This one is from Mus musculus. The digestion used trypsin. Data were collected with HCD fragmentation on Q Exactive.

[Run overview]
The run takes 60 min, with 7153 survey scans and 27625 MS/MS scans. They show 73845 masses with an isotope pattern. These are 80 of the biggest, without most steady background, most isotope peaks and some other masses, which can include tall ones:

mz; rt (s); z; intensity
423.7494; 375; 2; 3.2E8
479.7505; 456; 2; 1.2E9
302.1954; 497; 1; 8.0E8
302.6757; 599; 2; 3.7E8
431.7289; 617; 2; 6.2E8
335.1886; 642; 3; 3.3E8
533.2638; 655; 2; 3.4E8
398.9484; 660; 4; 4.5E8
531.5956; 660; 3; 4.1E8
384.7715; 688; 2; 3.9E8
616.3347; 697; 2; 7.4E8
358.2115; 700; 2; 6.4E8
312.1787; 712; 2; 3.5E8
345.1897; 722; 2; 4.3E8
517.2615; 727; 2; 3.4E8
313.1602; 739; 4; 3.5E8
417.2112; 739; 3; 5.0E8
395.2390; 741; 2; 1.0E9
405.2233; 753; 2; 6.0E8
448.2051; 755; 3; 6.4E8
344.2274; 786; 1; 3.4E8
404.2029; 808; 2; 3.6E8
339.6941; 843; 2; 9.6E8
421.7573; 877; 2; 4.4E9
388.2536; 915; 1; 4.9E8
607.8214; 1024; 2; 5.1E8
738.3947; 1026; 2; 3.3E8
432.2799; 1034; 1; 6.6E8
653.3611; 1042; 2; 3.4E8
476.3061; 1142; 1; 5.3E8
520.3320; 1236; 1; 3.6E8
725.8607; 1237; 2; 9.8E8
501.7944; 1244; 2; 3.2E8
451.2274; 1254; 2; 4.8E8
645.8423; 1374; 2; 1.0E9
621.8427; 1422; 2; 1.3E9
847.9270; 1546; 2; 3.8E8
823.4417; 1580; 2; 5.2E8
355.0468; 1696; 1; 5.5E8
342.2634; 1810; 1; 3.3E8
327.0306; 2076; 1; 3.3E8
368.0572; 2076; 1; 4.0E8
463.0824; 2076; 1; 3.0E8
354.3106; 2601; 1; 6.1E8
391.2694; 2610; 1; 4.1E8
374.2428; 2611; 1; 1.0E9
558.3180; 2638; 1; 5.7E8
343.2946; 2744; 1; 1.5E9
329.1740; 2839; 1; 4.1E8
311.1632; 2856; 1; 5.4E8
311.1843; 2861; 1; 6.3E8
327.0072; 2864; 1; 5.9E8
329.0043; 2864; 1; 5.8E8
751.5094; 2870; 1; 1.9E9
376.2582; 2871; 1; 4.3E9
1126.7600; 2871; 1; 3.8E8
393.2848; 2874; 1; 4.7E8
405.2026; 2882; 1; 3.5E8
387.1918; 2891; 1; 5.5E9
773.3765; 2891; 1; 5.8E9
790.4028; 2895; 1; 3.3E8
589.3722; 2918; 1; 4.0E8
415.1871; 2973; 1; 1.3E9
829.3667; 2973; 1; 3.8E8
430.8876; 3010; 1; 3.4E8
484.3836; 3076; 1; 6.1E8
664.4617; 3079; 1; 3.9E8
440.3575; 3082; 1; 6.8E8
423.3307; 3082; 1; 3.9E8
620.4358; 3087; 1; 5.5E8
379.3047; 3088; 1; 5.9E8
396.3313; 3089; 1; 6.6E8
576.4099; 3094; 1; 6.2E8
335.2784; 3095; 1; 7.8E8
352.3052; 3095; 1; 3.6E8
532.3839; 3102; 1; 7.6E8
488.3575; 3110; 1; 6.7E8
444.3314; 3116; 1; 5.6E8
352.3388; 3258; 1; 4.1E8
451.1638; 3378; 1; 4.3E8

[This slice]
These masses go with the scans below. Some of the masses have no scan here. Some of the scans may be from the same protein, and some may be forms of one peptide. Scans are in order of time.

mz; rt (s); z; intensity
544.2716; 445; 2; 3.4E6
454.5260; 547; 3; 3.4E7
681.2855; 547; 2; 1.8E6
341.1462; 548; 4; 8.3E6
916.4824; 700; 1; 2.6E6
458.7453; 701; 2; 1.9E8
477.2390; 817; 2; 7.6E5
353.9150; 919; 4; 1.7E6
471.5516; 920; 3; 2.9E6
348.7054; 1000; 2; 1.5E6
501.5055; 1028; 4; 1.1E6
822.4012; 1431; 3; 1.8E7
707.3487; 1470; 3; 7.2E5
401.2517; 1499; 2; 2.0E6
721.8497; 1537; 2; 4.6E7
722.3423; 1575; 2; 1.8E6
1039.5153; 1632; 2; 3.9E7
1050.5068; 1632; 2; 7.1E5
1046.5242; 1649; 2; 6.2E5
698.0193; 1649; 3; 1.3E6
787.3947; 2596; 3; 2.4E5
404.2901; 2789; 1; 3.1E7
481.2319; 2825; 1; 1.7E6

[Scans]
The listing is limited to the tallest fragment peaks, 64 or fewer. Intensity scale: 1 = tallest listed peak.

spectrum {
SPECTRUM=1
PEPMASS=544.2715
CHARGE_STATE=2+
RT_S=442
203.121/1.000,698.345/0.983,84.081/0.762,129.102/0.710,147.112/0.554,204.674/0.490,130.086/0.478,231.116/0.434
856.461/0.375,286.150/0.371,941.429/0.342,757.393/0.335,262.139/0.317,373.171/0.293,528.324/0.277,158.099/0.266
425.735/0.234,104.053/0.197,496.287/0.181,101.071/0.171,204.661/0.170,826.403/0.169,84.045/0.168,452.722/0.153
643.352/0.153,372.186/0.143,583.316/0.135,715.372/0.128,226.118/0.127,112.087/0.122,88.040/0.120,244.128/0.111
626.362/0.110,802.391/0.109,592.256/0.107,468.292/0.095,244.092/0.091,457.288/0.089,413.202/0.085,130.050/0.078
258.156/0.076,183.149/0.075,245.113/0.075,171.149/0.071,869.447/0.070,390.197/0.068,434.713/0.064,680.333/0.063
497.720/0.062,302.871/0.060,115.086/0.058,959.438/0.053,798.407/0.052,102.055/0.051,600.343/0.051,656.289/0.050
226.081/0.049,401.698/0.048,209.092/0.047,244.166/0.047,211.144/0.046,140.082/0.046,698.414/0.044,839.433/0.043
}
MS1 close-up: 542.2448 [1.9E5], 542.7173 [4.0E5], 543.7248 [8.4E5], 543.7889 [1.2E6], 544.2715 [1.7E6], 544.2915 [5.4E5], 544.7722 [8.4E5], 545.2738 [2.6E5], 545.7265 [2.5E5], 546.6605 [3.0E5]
Shortlist:
1. (ac)-SRPLSDQDK [very high]
Source protein: Glycogen phosphorylase, muscle form (Pygm, Q9WUB3)
Fragment matches: imm. Q-NH3 at 84.045, imm. K-NH3 at 84.081, imm. D at 88.040, imm. Q at 101.071, a1 at 102.055, imm. R-NH3 at 112.087, y1-H2O at 129.102, b1 at 130.050, y1-NH3 at 130.086, y1 at 147.112, y2-H2O at 244.128, y2-NH3 at 245.113, a2 at 258.156, y2 at 262.139, b2 at 286.150, y3-H2O at 372.186, y3-NH3 at 373.171, y3 at 390.197, y7^2+ at 401.698, internal-PLSD at 413.202, a4 at 468.292, b4 at 496.287, b5 at 583.316, y5 at 592.256, internal-PLSDQD at 656.289, b6-H2O at 680.333, b6 at 698.345, a7 at 798.407, y7 at 802.391, b7 at 826.403, b8 at 941.429

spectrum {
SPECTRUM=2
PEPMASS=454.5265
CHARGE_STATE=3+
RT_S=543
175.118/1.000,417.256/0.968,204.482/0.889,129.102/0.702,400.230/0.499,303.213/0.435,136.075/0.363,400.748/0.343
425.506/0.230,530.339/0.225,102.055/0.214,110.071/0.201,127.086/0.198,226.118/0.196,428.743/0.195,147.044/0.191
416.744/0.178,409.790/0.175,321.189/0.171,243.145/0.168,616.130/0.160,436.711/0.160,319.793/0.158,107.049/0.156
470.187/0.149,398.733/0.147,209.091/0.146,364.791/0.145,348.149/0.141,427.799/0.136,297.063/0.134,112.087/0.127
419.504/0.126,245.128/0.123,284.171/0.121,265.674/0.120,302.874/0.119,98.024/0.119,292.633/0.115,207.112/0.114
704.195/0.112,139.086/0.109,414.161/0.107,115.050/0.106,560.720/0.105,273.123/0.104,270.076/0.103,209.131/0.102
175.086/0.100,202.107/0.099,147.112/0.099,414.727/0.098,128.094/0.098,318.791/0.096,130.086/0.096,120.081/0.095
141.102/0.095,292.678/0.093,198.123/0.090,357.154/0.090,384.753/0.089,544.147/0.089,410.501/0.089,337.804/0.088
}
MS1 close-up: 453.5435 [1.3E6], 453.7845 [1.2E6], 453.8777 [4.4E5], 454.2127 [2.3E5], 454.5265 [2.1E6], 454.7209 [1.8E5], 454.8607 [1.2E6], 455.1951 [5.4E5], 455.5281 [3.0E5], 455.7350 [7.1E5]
Shortlist:
1. NKYEDEINKR with an iron(III) ion in place of three protons (+52.911 Da) (unlocalised) [high]
Source protein: Keratin, type II cytoskeletal 1 (KRT1, P04264, Homo sapiens) (or a close relative), a common contaminant
Fragment matches: imm. E at 102.055, imm. R-NH3 at 112.087, imm. Y at 136.075, y1 at 175.118, y3^2+ at 209.131, b2-NH3 at 226.118, b2 at 243.145, y4^2+ at 265.674, y2 at 303.213, y5-H2O^2+ at 321.189, y3-NH3 at 400.230, y6^2+ at 414.161, y3 at 417.256, y4 at 530.339

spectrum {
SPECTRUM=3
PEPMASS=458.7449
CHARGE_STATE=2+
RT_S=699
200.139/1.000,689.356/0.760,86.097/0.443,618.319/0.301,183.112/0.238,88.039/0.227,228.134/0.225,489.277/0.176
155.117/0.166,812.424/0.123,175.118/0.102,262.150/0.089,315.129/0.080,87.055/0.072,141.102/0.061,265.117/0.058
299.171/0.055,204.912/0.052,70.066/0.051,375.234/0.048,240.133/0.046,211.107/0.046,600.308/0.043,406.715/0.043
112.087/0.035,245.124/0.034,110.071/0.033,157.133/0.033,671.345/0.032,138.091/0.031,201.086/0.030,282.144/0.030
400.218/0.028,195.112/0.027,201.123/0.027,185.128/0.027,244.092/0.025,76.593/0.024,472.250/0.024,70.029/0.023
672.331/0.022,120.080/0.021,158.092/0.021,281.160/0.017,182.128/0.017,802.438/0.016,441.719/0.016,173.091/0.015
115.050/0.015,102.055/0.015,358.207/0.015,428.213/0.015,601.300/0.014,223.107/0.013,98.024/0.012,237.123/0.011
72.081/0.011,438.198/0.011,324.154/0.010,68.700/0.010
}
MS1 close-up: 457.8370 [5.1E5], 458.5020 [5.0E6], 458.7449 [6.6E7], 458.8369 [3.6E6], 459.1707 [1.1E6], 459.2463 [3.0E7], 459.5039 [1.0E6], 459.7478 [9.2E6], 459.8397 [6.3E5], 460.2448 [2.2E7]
Shortlist:
1. NLAENISR [very high]
Source protein: Glycogen phosphorylase, muscle form (Pygm, Q9WUB3) (or a close relative)
Fragment matches: imm. L/I at 86.097, a1 at 87.055, imm. E at 102.055, imm. R-NH3 at 112.087, internal-LA-CO at 157.133, y1-NH3 at 158.092, internal-AE-CO at 173.091, y1 at 175.118, internal-IS-H2O at 183.112, internal-LA at 185.128, a2 at 200.139, internal-AE at 201.086, internal-IS at 201.123, b2-NH3 at 211.107, b2 at 228.134, internal-EN at 244.092, y2-NH3 at 245.124, y2 at 262.150, b3-H2O at 281.160, b3-NH3 at 282.144, b3 at 299.171, internal-AEN at 315.129, y3-NH3 at 358.207, y3 at 375.234, a4 at 400.218, b4 at 428.213, y4-NH3 at 472.250, y4 at 489.277, y5-H2O at 600.308, y5 at 618.319, y6-H2O at 671.345, y6-NH3 at 672.331, y6 at 689.356, y7 at 802.438

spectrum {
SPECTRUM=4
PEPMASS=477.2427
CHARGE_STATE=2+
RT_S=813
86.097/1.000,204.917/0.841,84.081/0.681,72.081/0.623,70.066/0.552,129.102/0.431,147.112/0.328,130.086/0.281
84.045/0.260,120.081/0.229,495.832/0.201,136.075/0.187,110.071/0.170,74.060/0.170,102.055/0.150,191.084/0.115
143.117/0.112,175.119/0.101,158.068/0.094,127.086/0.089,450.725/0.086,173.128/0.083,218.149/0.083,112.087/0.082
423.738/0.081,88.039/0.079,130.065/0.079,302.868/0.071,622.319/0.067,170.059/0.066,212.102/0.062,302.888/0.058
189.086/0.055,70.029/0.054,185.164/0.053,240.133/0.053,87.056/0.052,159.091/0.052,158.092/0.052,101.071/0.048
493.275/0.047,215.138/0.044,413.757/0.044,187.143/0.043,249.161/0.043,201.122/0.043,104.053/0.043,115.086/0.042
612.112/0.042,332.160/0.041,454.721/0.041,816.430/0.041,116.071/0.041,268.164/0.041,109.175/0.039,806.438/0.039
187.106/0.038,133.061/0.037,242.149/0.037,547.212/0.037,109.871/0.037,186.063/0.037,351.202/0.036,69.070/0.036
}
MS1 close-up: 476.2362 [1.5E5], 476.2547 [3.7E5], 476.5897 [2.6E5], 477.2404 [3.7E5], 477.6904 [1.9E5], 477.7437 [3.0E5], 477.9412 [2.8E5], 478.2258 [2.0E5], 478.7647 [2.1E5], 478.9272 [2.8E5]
Shortlist:
1. M(ox)AIEAAGFK [high]
Source protein: Calpain-1 catalytic subunit (Capn1, O35350)
Fragment matches: imm. E-H2O at 84.045, imm. K-NH3 at 84.081, imm. L/I at 86.097, imm. E at 102.055, imm. M at 104.053, imm. F at 120.081, y1-H2O at 129.102, y1-NH3 at 130.086, y1 at 147.112, a2 at 191.084, b3-CH4SO at 268.164, b3 at 332.160, y3 at 351.202, y5 at 493.275, y6 at 622.319, y8 at 806.438

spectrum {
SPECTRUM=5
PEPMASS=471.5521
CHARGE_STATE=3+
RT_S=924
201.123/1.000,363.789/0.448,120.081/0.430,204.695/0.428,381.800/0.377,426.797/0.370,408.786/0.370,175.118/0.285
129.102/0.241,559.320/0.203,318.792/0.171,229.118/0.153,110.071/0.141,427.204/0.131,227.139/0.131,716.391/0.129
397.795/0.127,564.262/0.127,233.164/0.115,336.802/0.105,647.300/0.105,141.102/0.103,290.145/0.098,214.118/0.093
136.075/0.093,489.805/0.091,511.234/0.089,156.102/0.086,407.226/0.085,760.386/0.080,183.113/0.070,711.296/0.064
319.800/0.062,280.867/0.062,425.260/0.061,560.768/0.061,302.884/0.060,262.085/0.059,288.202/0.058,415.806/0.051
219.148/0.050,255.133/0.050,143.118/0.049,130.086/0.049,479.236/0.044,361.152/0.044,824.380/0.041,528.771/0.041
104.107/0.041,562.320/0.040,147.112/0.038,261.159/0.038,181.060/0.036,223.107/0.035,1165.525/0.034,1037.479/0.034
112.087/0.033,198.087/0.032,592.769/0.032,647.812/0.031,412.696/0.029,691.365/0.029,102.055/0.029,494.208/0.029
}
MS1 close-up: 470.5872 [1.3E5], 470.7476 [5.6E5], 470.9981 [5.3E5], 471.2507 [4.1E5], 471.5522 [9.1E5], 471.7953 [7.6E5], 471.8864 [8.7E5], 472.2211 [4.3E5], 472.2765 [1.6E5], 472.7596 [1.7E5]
Shortlist:
1. DIVNM(ox)LM(ox)HHDR [very high]
Source protein: Glycogen phosphorylase, muscle form (Pygm, Q9WUB3)
Fragment matches: imm. H at 110.071, imm. R-NH3 at 112.087, y1 at 175.118, a2 at 201.123, b2 at 229.118, y2 at 290.145, internal-VNM(ox) at 361.152, y6^2+ at 412.696, y3 at 427.204, y9-CH4SO^2+ at 560.768, y4 at 564.262, y9^2+ at 592.769, y5-CH4SO at 647.300, y5 at 711.296, y6-CH4SO at 760.386, y6 at 824.380

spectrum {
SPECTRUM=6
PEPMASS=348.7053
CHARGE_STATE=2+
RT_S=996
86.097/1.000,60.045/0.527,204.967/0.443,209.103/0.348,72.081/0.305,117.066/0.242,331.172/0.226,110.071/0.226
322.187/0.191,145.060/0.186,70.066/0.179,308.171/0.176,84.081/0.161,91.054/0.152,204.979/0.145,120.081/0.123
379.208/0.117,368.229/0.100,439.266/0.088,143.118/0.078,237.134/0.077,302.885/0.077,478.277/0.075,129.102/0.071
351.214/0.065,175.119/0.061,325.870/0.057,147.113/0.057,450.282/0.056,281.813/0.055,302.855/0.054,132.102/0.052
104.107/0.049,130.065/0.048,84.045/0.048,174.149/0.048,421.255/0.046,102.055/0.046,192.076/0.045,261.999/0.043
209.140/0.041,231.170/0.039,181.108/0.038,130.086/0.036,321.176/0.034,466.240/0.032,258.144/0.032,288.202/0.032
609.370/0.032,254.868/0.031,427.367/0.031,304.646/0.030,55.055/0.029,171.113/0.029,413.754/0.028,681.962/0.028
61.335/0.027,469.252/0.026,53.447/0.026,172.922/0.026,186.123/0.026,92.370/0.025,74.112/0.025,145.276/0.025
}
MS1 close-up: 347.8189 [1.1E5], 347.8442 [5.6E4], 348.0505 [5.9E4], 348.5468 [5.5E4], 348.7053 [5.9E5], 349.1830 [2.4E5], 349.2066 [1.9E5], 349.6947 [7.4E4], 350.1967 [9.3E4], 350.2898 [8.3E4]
Shortlist:
1. SGLAHVL [very high]
Source protein: Ribosome-releasing factor 2, mitochondrial (Gfm2, Q8R2Q4)
Fragment matches: a1 at 60.045, imm. V at 72.081, imm. L/I at 86.097, imm. H at 110.071, a2 at 117.066, y1 at 132.102, internal-GL-CO at 143.118, b2 at 145.060, internal-GL at 171.113, internal-AH-CO at 181.108, internal-AH at 209.103, internal-HV-CO at 209.140, y2 at 231.170, internal-HV at 237.134, b3 at 258.144, internal-AHV at 308.171, internal-LAH at 322.187, y3 at 368.229, internal-GLAH at 379.208, y4-H2O at 421.255, y4 at 439.266, b5 at 466.240, y6 at 609.370

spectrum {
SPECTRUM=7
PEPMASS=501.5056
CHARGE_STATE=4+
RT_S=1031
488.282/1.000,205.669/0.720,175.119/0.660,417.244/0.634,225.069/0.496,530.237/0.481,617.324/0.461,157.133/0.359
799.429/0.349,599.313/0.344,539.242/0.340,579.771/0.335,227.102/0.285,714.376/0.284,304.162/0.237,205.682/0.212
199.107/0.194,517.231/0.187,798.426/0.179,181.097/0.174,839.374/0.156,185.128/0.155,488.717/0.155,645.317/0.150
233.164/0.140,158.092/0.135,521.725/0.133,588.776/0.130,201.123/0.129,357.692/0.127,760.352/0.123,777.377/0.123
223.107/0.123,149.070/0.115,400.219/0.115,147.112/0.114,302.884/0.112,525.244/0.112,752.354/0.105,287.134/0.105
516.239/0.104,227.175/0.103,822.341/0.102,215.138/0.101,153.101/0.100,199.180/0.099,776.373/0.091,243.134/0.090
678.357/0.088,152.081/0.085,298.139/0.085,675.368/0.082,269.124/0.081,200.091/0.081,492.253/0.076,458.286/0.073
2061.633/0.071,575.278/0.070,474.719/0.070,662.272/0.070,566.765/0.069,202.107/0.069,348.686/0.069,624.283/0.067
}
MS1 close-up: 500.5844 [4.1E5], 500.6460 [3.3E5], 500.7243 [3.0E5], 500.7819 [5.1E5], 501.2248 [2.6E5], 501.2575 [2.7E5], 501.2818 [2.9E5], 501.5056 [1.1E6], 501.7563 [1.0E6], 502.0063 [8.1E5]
Shortlist:
1. KTC(cam)AYTNHTVLPEALER [very high]
Source protein: Glycogen phosphorylase, muscle form (Pygm, Q9WUB3) (or a close relative)
Fragment matches: internal-AL-CO at 157.133, y1-NH3 at 158.092, y1 at 175.119, internal-AL at 185.128, internal-PE-CO at 199.107, internal-TV at 201.123, internal-LE-CO at 215.138, internal-PE at 227.102, internal-LE at 243.134, y2-NH3 at 287.134, internal-PEA at 298.139, y2 at 304.162, y6-H2O^2+ at 348.686, y6^2+ at 357.692, y3-NH3 at 400.219, y3 at 417.244, y4 at 488.282, b8^2+ at 488.717, b9-H2O^2+ at 530.237, b9^2+ at 539.242, b10-H2O^2+ at 579.771, b10^2+ at 588.776, y5-H2O at 599.313, y5 at 617.324, b5 at 624.283, b11^2+ at 645.317, y6 at 714.376, b7-NH3 at 822.341, b7 at 839.374

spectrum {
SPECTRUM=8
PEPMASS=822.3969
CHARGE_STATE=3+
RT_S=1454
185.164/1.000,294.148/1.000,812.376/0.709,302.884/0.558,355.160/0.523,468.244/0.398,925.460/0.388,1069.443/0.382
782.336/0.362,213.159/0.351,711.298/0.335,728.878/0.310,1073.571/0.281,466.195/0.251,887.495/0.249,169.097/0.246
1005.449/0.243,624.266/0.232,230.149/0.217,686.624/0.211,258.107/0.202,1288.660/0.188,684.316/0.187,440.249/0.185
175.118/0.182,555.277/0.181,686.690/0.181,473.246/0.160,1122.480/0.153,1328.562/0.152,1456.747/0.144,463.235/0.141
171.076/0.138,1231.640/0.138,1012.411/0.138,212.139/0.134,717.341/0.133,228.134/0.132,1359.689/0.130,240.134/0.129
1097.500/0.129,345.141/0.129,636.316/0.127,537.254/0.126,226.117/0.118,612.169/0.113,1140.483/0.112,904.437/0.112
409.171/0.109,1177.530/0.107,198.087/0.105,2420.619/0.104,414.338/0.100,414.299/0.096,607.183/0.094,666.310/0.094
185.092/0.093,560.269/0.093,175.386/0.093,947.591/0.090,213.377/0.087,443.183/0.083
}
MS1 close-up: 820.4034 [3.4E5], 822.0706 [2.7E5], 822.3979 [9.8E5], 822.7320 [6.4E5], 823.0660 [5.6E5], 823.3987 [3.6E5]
Shortlist:
1. VIPAADLSEQISTAGTEASGTGN(deam)M(ox)K [high]
Source protein: Glycogen phosphorylase, muscle form (Pygm, Q9WUB3)
Fragment matches: a2 at 185.164, b2 at 213.159, y2-CH4SO at 230.149, internal-PAA at 240.134, internal-AAD at 258.107, y2 at 294.148, internal-SEQ at 345.141, internal-PAAD at 355.160, y3 at 409.171, y4 at 466.195, internal-PAADL at 468.244, internal-PAADLS at 555.277, y6-CH4SO at 560.269, y6 at 624.266, y7 at 711.298, y8 at 782.336, y11-CH4SO at 1005.449, y11 at 1069.443, y12-H2O at 1122.480, y12 at 1140.483, y13-CH4SO at 1177.530, y14 at 1328.562

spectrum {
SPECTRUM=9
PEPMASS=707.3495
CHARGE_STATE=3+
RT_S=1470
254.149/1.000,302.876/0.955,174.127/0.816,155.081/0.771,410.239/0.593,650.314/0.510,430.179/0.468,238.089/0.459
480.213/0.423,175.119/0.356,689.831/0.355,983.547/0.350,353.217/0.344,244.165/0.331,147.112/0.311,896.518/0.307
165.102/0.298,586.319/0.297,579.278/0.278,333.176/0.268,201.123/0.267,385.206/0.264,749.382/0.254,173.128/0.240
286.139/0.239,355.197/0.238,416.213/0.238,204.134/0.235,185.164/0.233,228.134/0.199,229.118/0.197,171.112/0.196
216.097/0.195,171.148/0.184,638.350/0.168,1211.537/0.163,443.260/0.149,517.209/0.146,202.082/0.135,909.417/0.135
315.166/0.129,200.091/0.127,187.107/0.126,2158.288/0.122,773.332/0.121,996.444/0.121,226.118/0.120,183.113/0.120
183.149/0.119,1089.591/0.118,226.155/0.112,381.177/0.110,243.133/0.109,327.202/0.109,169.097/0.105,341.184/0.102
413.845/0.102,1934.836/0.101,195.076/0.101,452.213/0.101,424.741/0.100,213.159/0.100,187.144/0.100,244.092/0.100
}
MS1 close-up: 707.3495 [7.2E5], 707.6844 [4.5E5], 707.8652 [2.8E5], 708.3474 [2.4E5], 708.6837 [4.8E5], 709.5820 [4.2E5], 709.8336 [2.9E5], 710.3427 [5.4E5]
Shortlist:
1. (+26)-GAVVGIDLGTTNSC(cam)VAVM(ox)EGK [high]
Source protein: Stress-70 protein, mitochondrial (Hspa9, P38647)
Fragment matches: y1 at 147.112, b2 at 155.081, y2-NH3 at 187.107, y2 at 204.134, a3 at 226.155, b3 at 254.149, internal-GID at 286.139, y3-H2O at 315.166, internal-AVVG at 327.202, y3 at 333.176, b4 at 353.217, internal-VGID at 385.206, b5 at 410.239, y4-CH4SO at 416.213, y4 at 480.213, y5 at 579.278, y6-CH4SO at 586.319, b7 at 638.350, y6 at 650.314, y7 at 749.382, y8 at 909.417, y9 at 996.444, y11 at 1211.537

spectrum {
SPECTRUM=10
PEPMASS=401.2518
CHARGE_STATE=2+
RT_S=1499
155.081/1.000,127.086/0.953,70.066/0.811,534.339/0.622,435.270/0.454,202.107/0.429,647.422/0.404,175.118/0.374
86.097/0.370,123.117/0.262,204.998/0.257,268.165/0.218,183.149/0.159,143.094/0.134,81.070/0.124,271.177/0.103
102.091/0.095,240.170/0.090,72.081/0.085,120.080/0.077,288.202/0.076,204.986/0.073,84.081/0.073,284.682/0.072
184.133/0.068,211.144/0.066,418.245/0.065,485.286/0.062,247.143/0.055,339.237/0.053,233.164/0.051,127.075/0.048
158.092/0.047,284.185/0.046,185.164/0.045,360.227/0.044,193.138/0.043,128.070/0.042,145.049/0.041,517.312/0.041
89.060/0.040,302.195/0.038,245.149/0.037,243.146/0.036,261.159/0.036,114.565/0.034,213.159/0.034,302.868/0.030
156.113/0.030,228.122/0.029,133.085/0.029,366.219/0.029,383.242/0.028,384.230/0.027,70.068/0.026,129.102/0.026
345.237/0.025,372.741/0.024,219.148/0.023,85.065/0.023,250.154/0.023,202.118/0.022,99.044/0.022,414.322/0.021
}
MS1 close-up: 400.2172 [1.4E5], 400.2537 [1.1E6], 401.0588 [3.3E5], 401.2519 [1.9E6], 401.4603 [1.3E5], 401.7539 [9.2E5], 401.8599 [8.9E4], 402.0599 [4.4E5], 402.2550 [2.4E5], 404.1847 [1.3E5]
Shortlist:
1. GPLVFLR [very high]
Source protein: Ribosome-releasing factor 2, mitochondrial (Gfm2, Q8R2Q4)
Fragment matches: imm. P at 70.066, imm. V at 72.081, imm. L/I at 86.097, imm. F at 120.080, a2 at 127.086, b2 at 155.081, y1-NH3 at 158.092, y1 at 175.118, internal-PL-CO at 183.149, internal-LV-CO at 185.164, internal-PL at 211.144, internal-LV at 213.159, internal-VF-CO at 219.148, internal-FL-CO at 233.164, a3 at 240.170, internal-VF at 247.143, b3-H2O at 250.154, internal-FL at 261.159, b3 at 268.165, y2-NH3 at 271.177, y2 at 288.202, internal-LVF at 360.227, y6^2+ at 372.741, y3-NH3 at 418.245, y3 at 435.270, y4-NH3 at 517.312, y4 at 534.339, y5 at 647.422

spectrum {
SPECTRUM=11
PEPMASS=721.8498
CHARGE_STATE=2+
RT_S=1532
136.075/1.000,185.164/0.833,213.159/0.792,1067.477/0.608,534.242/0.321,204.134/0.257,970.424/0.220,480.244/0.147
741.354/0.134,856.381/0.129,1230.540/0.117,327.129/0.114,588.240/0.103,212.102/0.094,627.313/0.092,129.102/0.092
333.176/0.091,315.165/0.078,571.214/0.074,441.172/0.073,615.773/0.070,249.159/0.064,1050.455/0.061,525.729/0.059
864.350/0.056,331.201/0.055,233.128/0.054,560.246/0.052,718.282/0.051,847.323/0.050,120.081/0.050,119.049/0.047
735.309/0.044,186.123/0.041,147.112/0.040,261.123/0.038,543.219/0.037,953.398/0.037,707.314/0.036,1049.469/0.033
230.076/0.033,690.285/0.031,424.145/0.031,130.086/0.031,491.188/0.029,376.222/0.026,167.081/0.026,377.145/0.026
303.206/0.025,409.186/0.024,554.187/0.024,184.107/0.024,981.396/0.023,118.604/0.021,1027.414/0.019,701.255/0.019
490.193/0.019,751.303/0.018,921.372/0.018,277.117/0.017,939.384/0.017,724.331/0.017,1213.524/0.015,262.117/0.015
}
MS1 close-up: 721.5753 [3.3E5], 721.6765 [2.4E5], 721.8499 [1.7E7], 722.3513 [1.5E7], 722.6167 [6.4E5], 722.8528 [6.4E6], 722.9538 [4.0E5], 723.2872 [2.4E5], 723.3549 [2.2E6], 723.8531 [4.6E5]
Shortlist:
1. VLYPNDNFFEGK [very high]
Source protein: Glycogen phosphorylase, muscle form (Pygm, Q9WUB3) (or a close relative)
Fragment matches: imm. F at 120.081, y1-H2O at 129.102, y1-NH3 at 130.086, imm. Y at 136.075, y1 at 147.112, internal-PN-CO at 184.107, a2 at 185.164, y2-H2O at 186.123, y2 at 204.134, internal-PN at 212.102, b2 at 213.159, internal-ND at 230.076, internal-YP-CO at 233.128, internal-YP at 261.123, internal-NF at 262.117, internal-FE at 277.117, y3-H2O at 315.165, internal-PND at 327.129, y3 at 333.176, b3 at 376.222, internal-DNF at 377.145, internal-NFF at 409.186, internal-PNDN at 441.172, y4 at 480.244, internal-YPND at 490.193, internal-NDNF at 491.188, y9-NH3^2+ at 525.729, y9^2+ at 534.242, internal-PNDNF at 588.240, y10^2+ at 615.773, y5 at 627.313, y6-NH3 at 724.331, internal-PNDNFF at 735.309, y6 at 741.354, y7 at 856.381, y8-NH3 at 953.398, y8 at 970.424, y9-H2O at 1049.469, y9-NH3 at 1050.455, y9 at 1067.477, y10-NH3 at 1213.524, y10 at 1230.540

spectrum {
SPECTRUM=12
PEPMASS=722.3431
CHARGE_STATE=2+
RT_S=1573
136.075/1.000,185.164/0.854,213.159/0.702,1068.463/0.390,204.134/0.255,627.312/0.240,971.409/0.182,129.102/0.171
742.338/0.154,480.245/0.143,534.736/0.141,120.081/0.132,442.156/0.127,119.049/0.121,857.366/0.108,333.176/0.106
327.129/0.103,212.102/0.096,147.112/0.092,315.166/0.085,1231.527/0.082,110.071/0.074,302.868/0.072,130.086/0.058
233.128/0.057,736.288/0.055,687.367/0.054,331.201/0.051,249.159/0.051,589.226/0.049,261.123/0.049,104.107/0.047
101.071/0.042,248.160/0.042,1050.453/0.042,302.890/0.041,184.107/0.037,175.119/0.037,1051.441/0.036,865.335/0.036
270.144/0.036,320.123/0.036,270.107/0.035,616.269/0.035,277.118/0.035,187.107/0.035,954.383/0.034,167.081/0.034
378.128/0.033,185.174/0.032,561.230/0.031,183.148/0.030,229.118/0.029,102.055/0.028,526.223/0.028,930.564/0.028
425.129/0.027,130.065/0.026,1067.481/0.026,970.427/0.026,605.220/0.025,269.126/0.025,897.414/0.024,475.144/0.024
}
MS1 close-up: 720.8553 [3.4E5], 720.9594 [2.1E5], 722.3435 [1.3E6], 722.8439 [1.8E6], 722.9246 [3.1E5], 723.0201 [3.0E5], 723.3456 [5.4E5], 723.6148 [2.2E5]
Against scan 11, this peptide measures about 0.99 Da heavier. The peaks in common include that scan's b2, y1, y2, y3, y4 and y5. Moved by the same mass, divided by the ion's charge: scan 11's y6 to 742.338, y7 to 857.366, y8 to 971.409, y9 to 1068.463, y9^2+ to 534.736.
Shortlist:
1. VLYPNDN(deam)FFEGK [very high]
Source protein: Glycogen phosphorylase, muscle form (Pygm, Q9WUB3) (or a close relative)
Fragment matches: imm. E at 102.055, imm. F at 120.081, y1-H2O at 129.102, y1-NH3 at 130.086, imm. Y at 136.075, y1 at 147.112, internal-PN-CO at 184.107, a2 at 185.164, y2-NH3 at 187.107, y2 at 204.134, internal-PN at 212.102, b2 at 213.159, internal-YP-CO at 233.128, internal-YP at 261.123, internal-FE at 277.118, y3-H2O at 315.166, internal-PND at 327.129, y3 at 333.176, internal-DN(deam)F at 378.128, internal-PNDN(deam) at 442.156, y4 at 480.245, y9-NH3^2+ at 526.223, y9^2+ at 534.736, internal-PNDN(deam)F at 589.226, y10^2+ at 616.269, y5 at 627.312, internal-PNDN(deam)FF at 736.288, y6 at 742.338, y7 at 857.366, y8-NH3 at 954.383, y8 at 971.409, y9-H2O at 1050.453, y9-NH3 at 1051.441, y9 at 1068.463, y10 at 1231.527

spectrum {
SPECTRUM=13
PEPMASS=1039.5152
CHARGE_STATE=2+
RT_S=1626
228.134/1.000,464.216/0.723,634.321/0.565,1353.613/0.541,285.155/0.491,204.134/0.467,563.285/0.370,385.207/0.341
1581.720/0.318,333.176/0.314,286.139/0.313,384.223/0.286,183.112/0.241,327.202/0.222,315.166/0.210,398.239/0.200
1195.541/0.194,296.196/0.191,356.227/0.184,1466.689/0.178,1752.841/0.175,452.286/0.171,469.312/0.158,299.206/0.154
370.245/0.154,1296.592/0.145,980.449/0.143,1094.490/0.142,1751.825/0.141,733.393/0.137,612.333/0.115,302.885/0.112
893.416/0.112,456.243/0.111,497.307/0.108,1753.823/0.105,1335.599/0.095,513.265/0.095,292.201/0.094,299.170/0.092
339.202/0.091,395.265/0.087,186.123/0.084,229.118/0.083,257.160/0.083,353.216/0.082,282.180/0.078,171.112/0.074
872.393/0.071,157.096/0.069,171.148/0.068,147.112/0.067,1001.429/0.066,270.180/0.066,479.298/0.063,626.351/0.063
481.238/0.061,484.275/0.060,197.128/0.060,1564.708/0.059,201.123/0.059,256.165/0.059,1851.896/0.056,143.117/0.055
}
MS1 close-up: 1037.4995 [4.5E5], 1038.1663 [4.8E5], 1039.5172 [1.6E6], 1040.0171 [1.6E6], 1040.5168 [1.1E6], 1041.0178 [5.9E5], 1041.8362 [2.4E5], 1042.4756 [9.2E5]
Against scan 9, this peptide measures about 42.01 Da lighter. Shared peaks include that scan's y1, y2 and y3.
Shortlist:
1. GAVVGIDLGTTNSC(cam)VAVMEGK [very high]
Source protein: Stress-70 protein, mitochondrial (Hspa9, P38647)
Fragment matches: internal-AV-CO at 143.117, y1 at 147.112, internal-VG at 157.096, internal-AV at 171.112, y2-H2O at 186.123, internal-ID-CO at 201.123, y2 at 204.134, b3 at 228.134, internal-ID at 229.118, internal-VVG at 256.165, internal-AVV at 270.180, internal-GID at 286.139, a4 at 299.206, y3-H2O at 315.166, b4 at 327.202, y3 at 333.176, a5 at 356.227, b5 at 384.223, internal-VGID at 385.207, y4 at 464.216, a6 at 469.312, b6-H2O at 479.298, b6 at 497.307, y5 at 563.285, b7 at 612.333, y6 at 634.321, y7 at 733.393, y8 at 893.416, y9 at 980.449, y10 at 1094.490, y11 at 1195.541, y12 at 1296.592, y13-H2O at 1335.599, y13 at 1353.613, y14 at 1466.689, y15-NH3 at 1564.708, y15 at 1581.720, y17 at 1751.825, y17 isotope at 1752.841

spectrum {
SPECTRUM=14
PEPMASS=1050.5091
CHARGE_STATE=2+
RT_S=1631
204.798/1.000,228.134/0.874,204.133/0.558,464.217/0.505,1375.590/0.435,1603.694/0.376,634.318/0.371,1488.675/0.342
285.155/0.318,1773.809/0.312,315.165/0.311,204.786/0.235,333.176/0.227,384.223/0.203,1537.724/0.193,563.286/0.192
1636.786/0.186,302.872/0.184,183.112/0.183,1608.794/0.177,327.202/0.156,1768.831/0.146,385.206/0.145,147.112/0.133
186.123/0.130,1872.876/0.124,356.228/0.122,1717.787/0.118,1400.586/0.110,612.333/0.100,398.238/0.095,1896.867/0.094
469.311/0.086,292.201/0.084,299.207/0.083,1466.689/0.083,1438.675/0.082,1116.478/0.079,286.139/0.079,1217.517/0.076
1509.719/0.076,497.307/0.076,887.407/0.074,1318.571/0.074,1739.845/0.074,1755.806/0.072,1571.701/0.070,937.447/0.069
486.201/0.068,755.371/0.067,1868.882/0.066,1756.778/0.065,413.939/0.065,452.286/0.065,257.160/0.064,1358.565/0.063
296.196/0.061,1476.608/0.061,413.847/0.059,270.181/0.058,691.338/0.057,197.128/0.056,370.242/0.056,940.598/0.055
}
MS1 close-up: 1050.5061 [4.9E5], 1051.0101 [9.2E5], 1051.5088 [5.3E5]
Shortlist: unidentified

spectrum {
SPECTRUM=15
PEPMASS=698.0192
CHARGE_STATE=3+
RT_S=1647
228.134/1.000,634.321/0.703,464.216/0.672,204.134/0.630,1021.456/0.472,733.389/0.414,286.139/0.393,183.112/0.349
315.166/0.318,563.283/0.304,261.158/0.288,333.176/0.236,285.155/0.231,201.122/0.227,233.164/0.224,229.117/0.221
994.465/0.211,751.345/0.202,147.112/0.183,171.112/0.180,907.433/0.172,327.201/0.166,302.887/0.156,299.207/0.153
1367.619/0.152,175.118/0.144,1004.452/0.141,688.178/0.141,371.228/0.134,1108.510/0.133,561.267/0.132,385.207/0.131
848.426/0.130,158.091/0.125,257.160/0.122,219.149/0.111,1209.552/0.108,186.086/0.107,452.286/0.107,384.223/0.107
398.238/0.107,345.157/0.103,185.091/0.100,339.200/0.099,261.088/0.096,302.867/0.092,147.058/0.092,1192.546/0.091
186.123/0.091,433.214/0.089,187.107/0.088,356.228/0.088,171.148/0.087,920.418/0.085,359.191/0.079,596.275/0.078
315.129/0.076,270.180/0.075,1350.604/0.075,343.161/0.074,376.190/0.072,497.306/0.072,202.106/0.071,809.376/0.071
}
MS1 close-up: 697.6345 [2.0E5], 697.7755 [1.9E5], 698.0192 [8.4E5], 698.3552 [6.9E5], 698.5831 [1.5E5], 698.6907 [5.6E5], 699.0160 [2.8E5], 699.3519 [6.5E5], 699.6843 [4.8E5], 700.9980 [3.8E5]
Relative to scan 13, the neutral mass is about 14.02 Da heavier. Recurring here: scan 13's b6, y1, y2, y3, y4, y5, y6 and y7. Moved by the same mass: that scan's y8 to 907.433, y9 to 994.465, y10 to 1108.510, y11 to 1209.552, y13 to 1367.619.
Shortlist:
1. GAVVGIDLGTTNSC(pam)VAVMEGK [high]
Source protein: Stress-70 protein, mitochondrial (Hspa9, P38647)
Fragment matches: y1 at 147.112, internal-AV at 171.112, y2-H2O at 186.123, y2-NH3 at 187.107, internal-ID-CO at 201.122, y2 at 204.134, b3 at 228.134, internal-ID at 229.117, internal-ME at 261.088, internal-AVV at 270.180, internal-GID at 286.139, a4 at 299.207, y3-H2O at 315.166, b4 at 327.201, y3 at 333.176, internal-C(pam)VA at 345.157, a5 at 356.228, b5 at 384.223, internal-VGID at 385.207, y4 at 464.216, b6 at 497.306, y5 at 563.283, y11-H2O^2+ at 596.275, y6 at 634.321, y7 at 733.389, y8 at 907.433, y9 at 994.465, y10 at 1108.510, y11 at 1209.552, y13-NH3 at 1350.604, y13 at 1367.619

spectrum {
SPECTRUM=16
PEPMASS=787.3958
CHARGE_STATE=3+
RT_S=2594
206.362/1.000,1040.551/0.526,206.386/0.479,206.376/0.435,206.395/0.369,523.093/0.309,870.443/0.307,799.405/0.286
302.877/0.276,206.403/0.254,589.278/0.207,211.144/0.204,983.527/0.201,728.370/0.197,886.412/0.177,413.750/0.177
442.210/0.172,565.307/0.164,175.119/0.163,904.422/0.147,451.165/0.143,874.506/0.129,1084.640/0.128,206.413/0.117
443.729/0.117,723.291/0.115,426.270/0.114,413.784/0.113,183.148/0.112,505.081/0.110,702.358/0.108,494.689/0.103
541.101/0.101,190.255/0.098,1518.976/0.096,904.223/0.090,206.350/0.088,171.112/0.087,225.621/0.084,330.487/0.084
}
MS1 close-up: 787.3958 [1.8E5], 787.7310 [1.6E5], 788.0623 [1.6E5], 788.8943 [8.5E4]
Shortlist:
1. (+26)-LAAC(cam)FLDSMATLGLAAYGYGIR [high]
Source protein: Glycogen phosphorylase, muscle form (Pygm, Q9WUB3) (or a close relative)
Fragment matches: y1 at 175.119, a2 at 183.148, b2 at 211.144, b4 at 442.210, y5 at 565.307, b5 at 589.278, b6 at 702.358, y6 at 728.370, y7 at 799.405, y8 at 870.443, b8-H2O at 886.412, b8 at 904.422, y9 at 983.527, y10 at 1040.551

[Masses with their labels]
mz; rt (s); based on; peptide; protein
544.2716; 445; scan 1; (ac)-SRPLSDQDK; Pygm
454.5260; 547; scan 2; NKYEDEINKR with an iron(III) ion in place of three protons (+52.911 Da) (unlocalised); KRT1 of Homo sapiens (or a close relative), a contaminant
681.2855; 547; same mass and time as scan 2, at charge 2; NKYEDEINKR and an iron(III) ion in place of three protons (+52.911 Da), position not fixed by the fragments; KRT1 of Homo sapiens (or a close relative), a contaminant
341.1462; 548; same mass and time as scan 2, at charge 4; NKYEDEINKR and an iron(III) ion in place of three protons (+52.911 Da), position not fixed by the fragments; KRT1 of Homo sapiens (or a close relative), a contaminant
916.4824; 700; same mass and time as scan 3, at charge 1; NLAENISR; Pygm (or a close relative)
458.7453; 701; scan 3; NLAENISR; Pygm (or a close relative)
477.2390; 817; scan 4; M(ox)AIEAAGFK; Capn1
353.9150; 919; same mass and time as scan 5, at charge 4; DIVNM(ox)LM(ox)HHDR; Pygm
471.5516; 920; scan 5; DIVNM(ox)LM(ox)HHDR; Pygm
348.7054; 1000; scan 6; SGLAHVL; Gfm2
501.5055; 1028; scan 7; KTC(cam)AYTNHTVLPEALER; Pygm (or a close relative)
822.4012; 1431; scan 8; VIPAADLSEQISTAGTEASGTGN(deam)M(ox)K; Pygm
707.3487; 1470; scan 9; (+26)-GAVVGIDLGTTNSC(cam)VAVM(ox)EGK; Hspa9
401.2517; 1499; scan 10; GPLVFLR; Gfm2
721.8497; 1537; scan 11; VLYPNDNFFEGK; Pygm (or a close relative)
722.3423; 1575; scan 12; VLYPNDN(deam)FFEGK; Pygm (or a close relative)
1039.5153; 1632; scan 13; GAVVGIDLGTTNSC(cam)VAVMEGK; Hspa9
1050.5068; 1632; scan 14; unassigned; -
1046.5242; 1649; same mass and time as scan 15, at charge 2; GAVVGIDLGTTNSC(pam)VAVMEGK; Hspa9
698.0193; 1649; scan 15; GAVVGIDLGTTNSC(pam)VAVMEGK; Hspa9
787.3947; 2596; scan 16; (+26)-LAAC(cam)FLDSMATLGLAAYGYGIR; Pygm (or a close relative)
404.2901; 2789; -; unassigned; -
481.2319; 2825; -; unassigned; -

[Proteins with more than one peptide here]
- Scans 1, 3, 5, 7, 8, 11, 12 and 16: 7 peptides of Glycogen phosphorylase, muscle form (Pygm, Q9WUB3). These scans cover residues 2-10, 140-161, 271-290, 371-387, 657-681 and 761-771 of its 842 residues. 4 of the peptides could also come from a close relative.
- Scans 6 and 10: 2 peptides of Ribosome-releasing factor 2, mitochondrial (Gfm2, Q8R2Q4). These scans cover residues 381-387 and 773-779 of its 779 residues.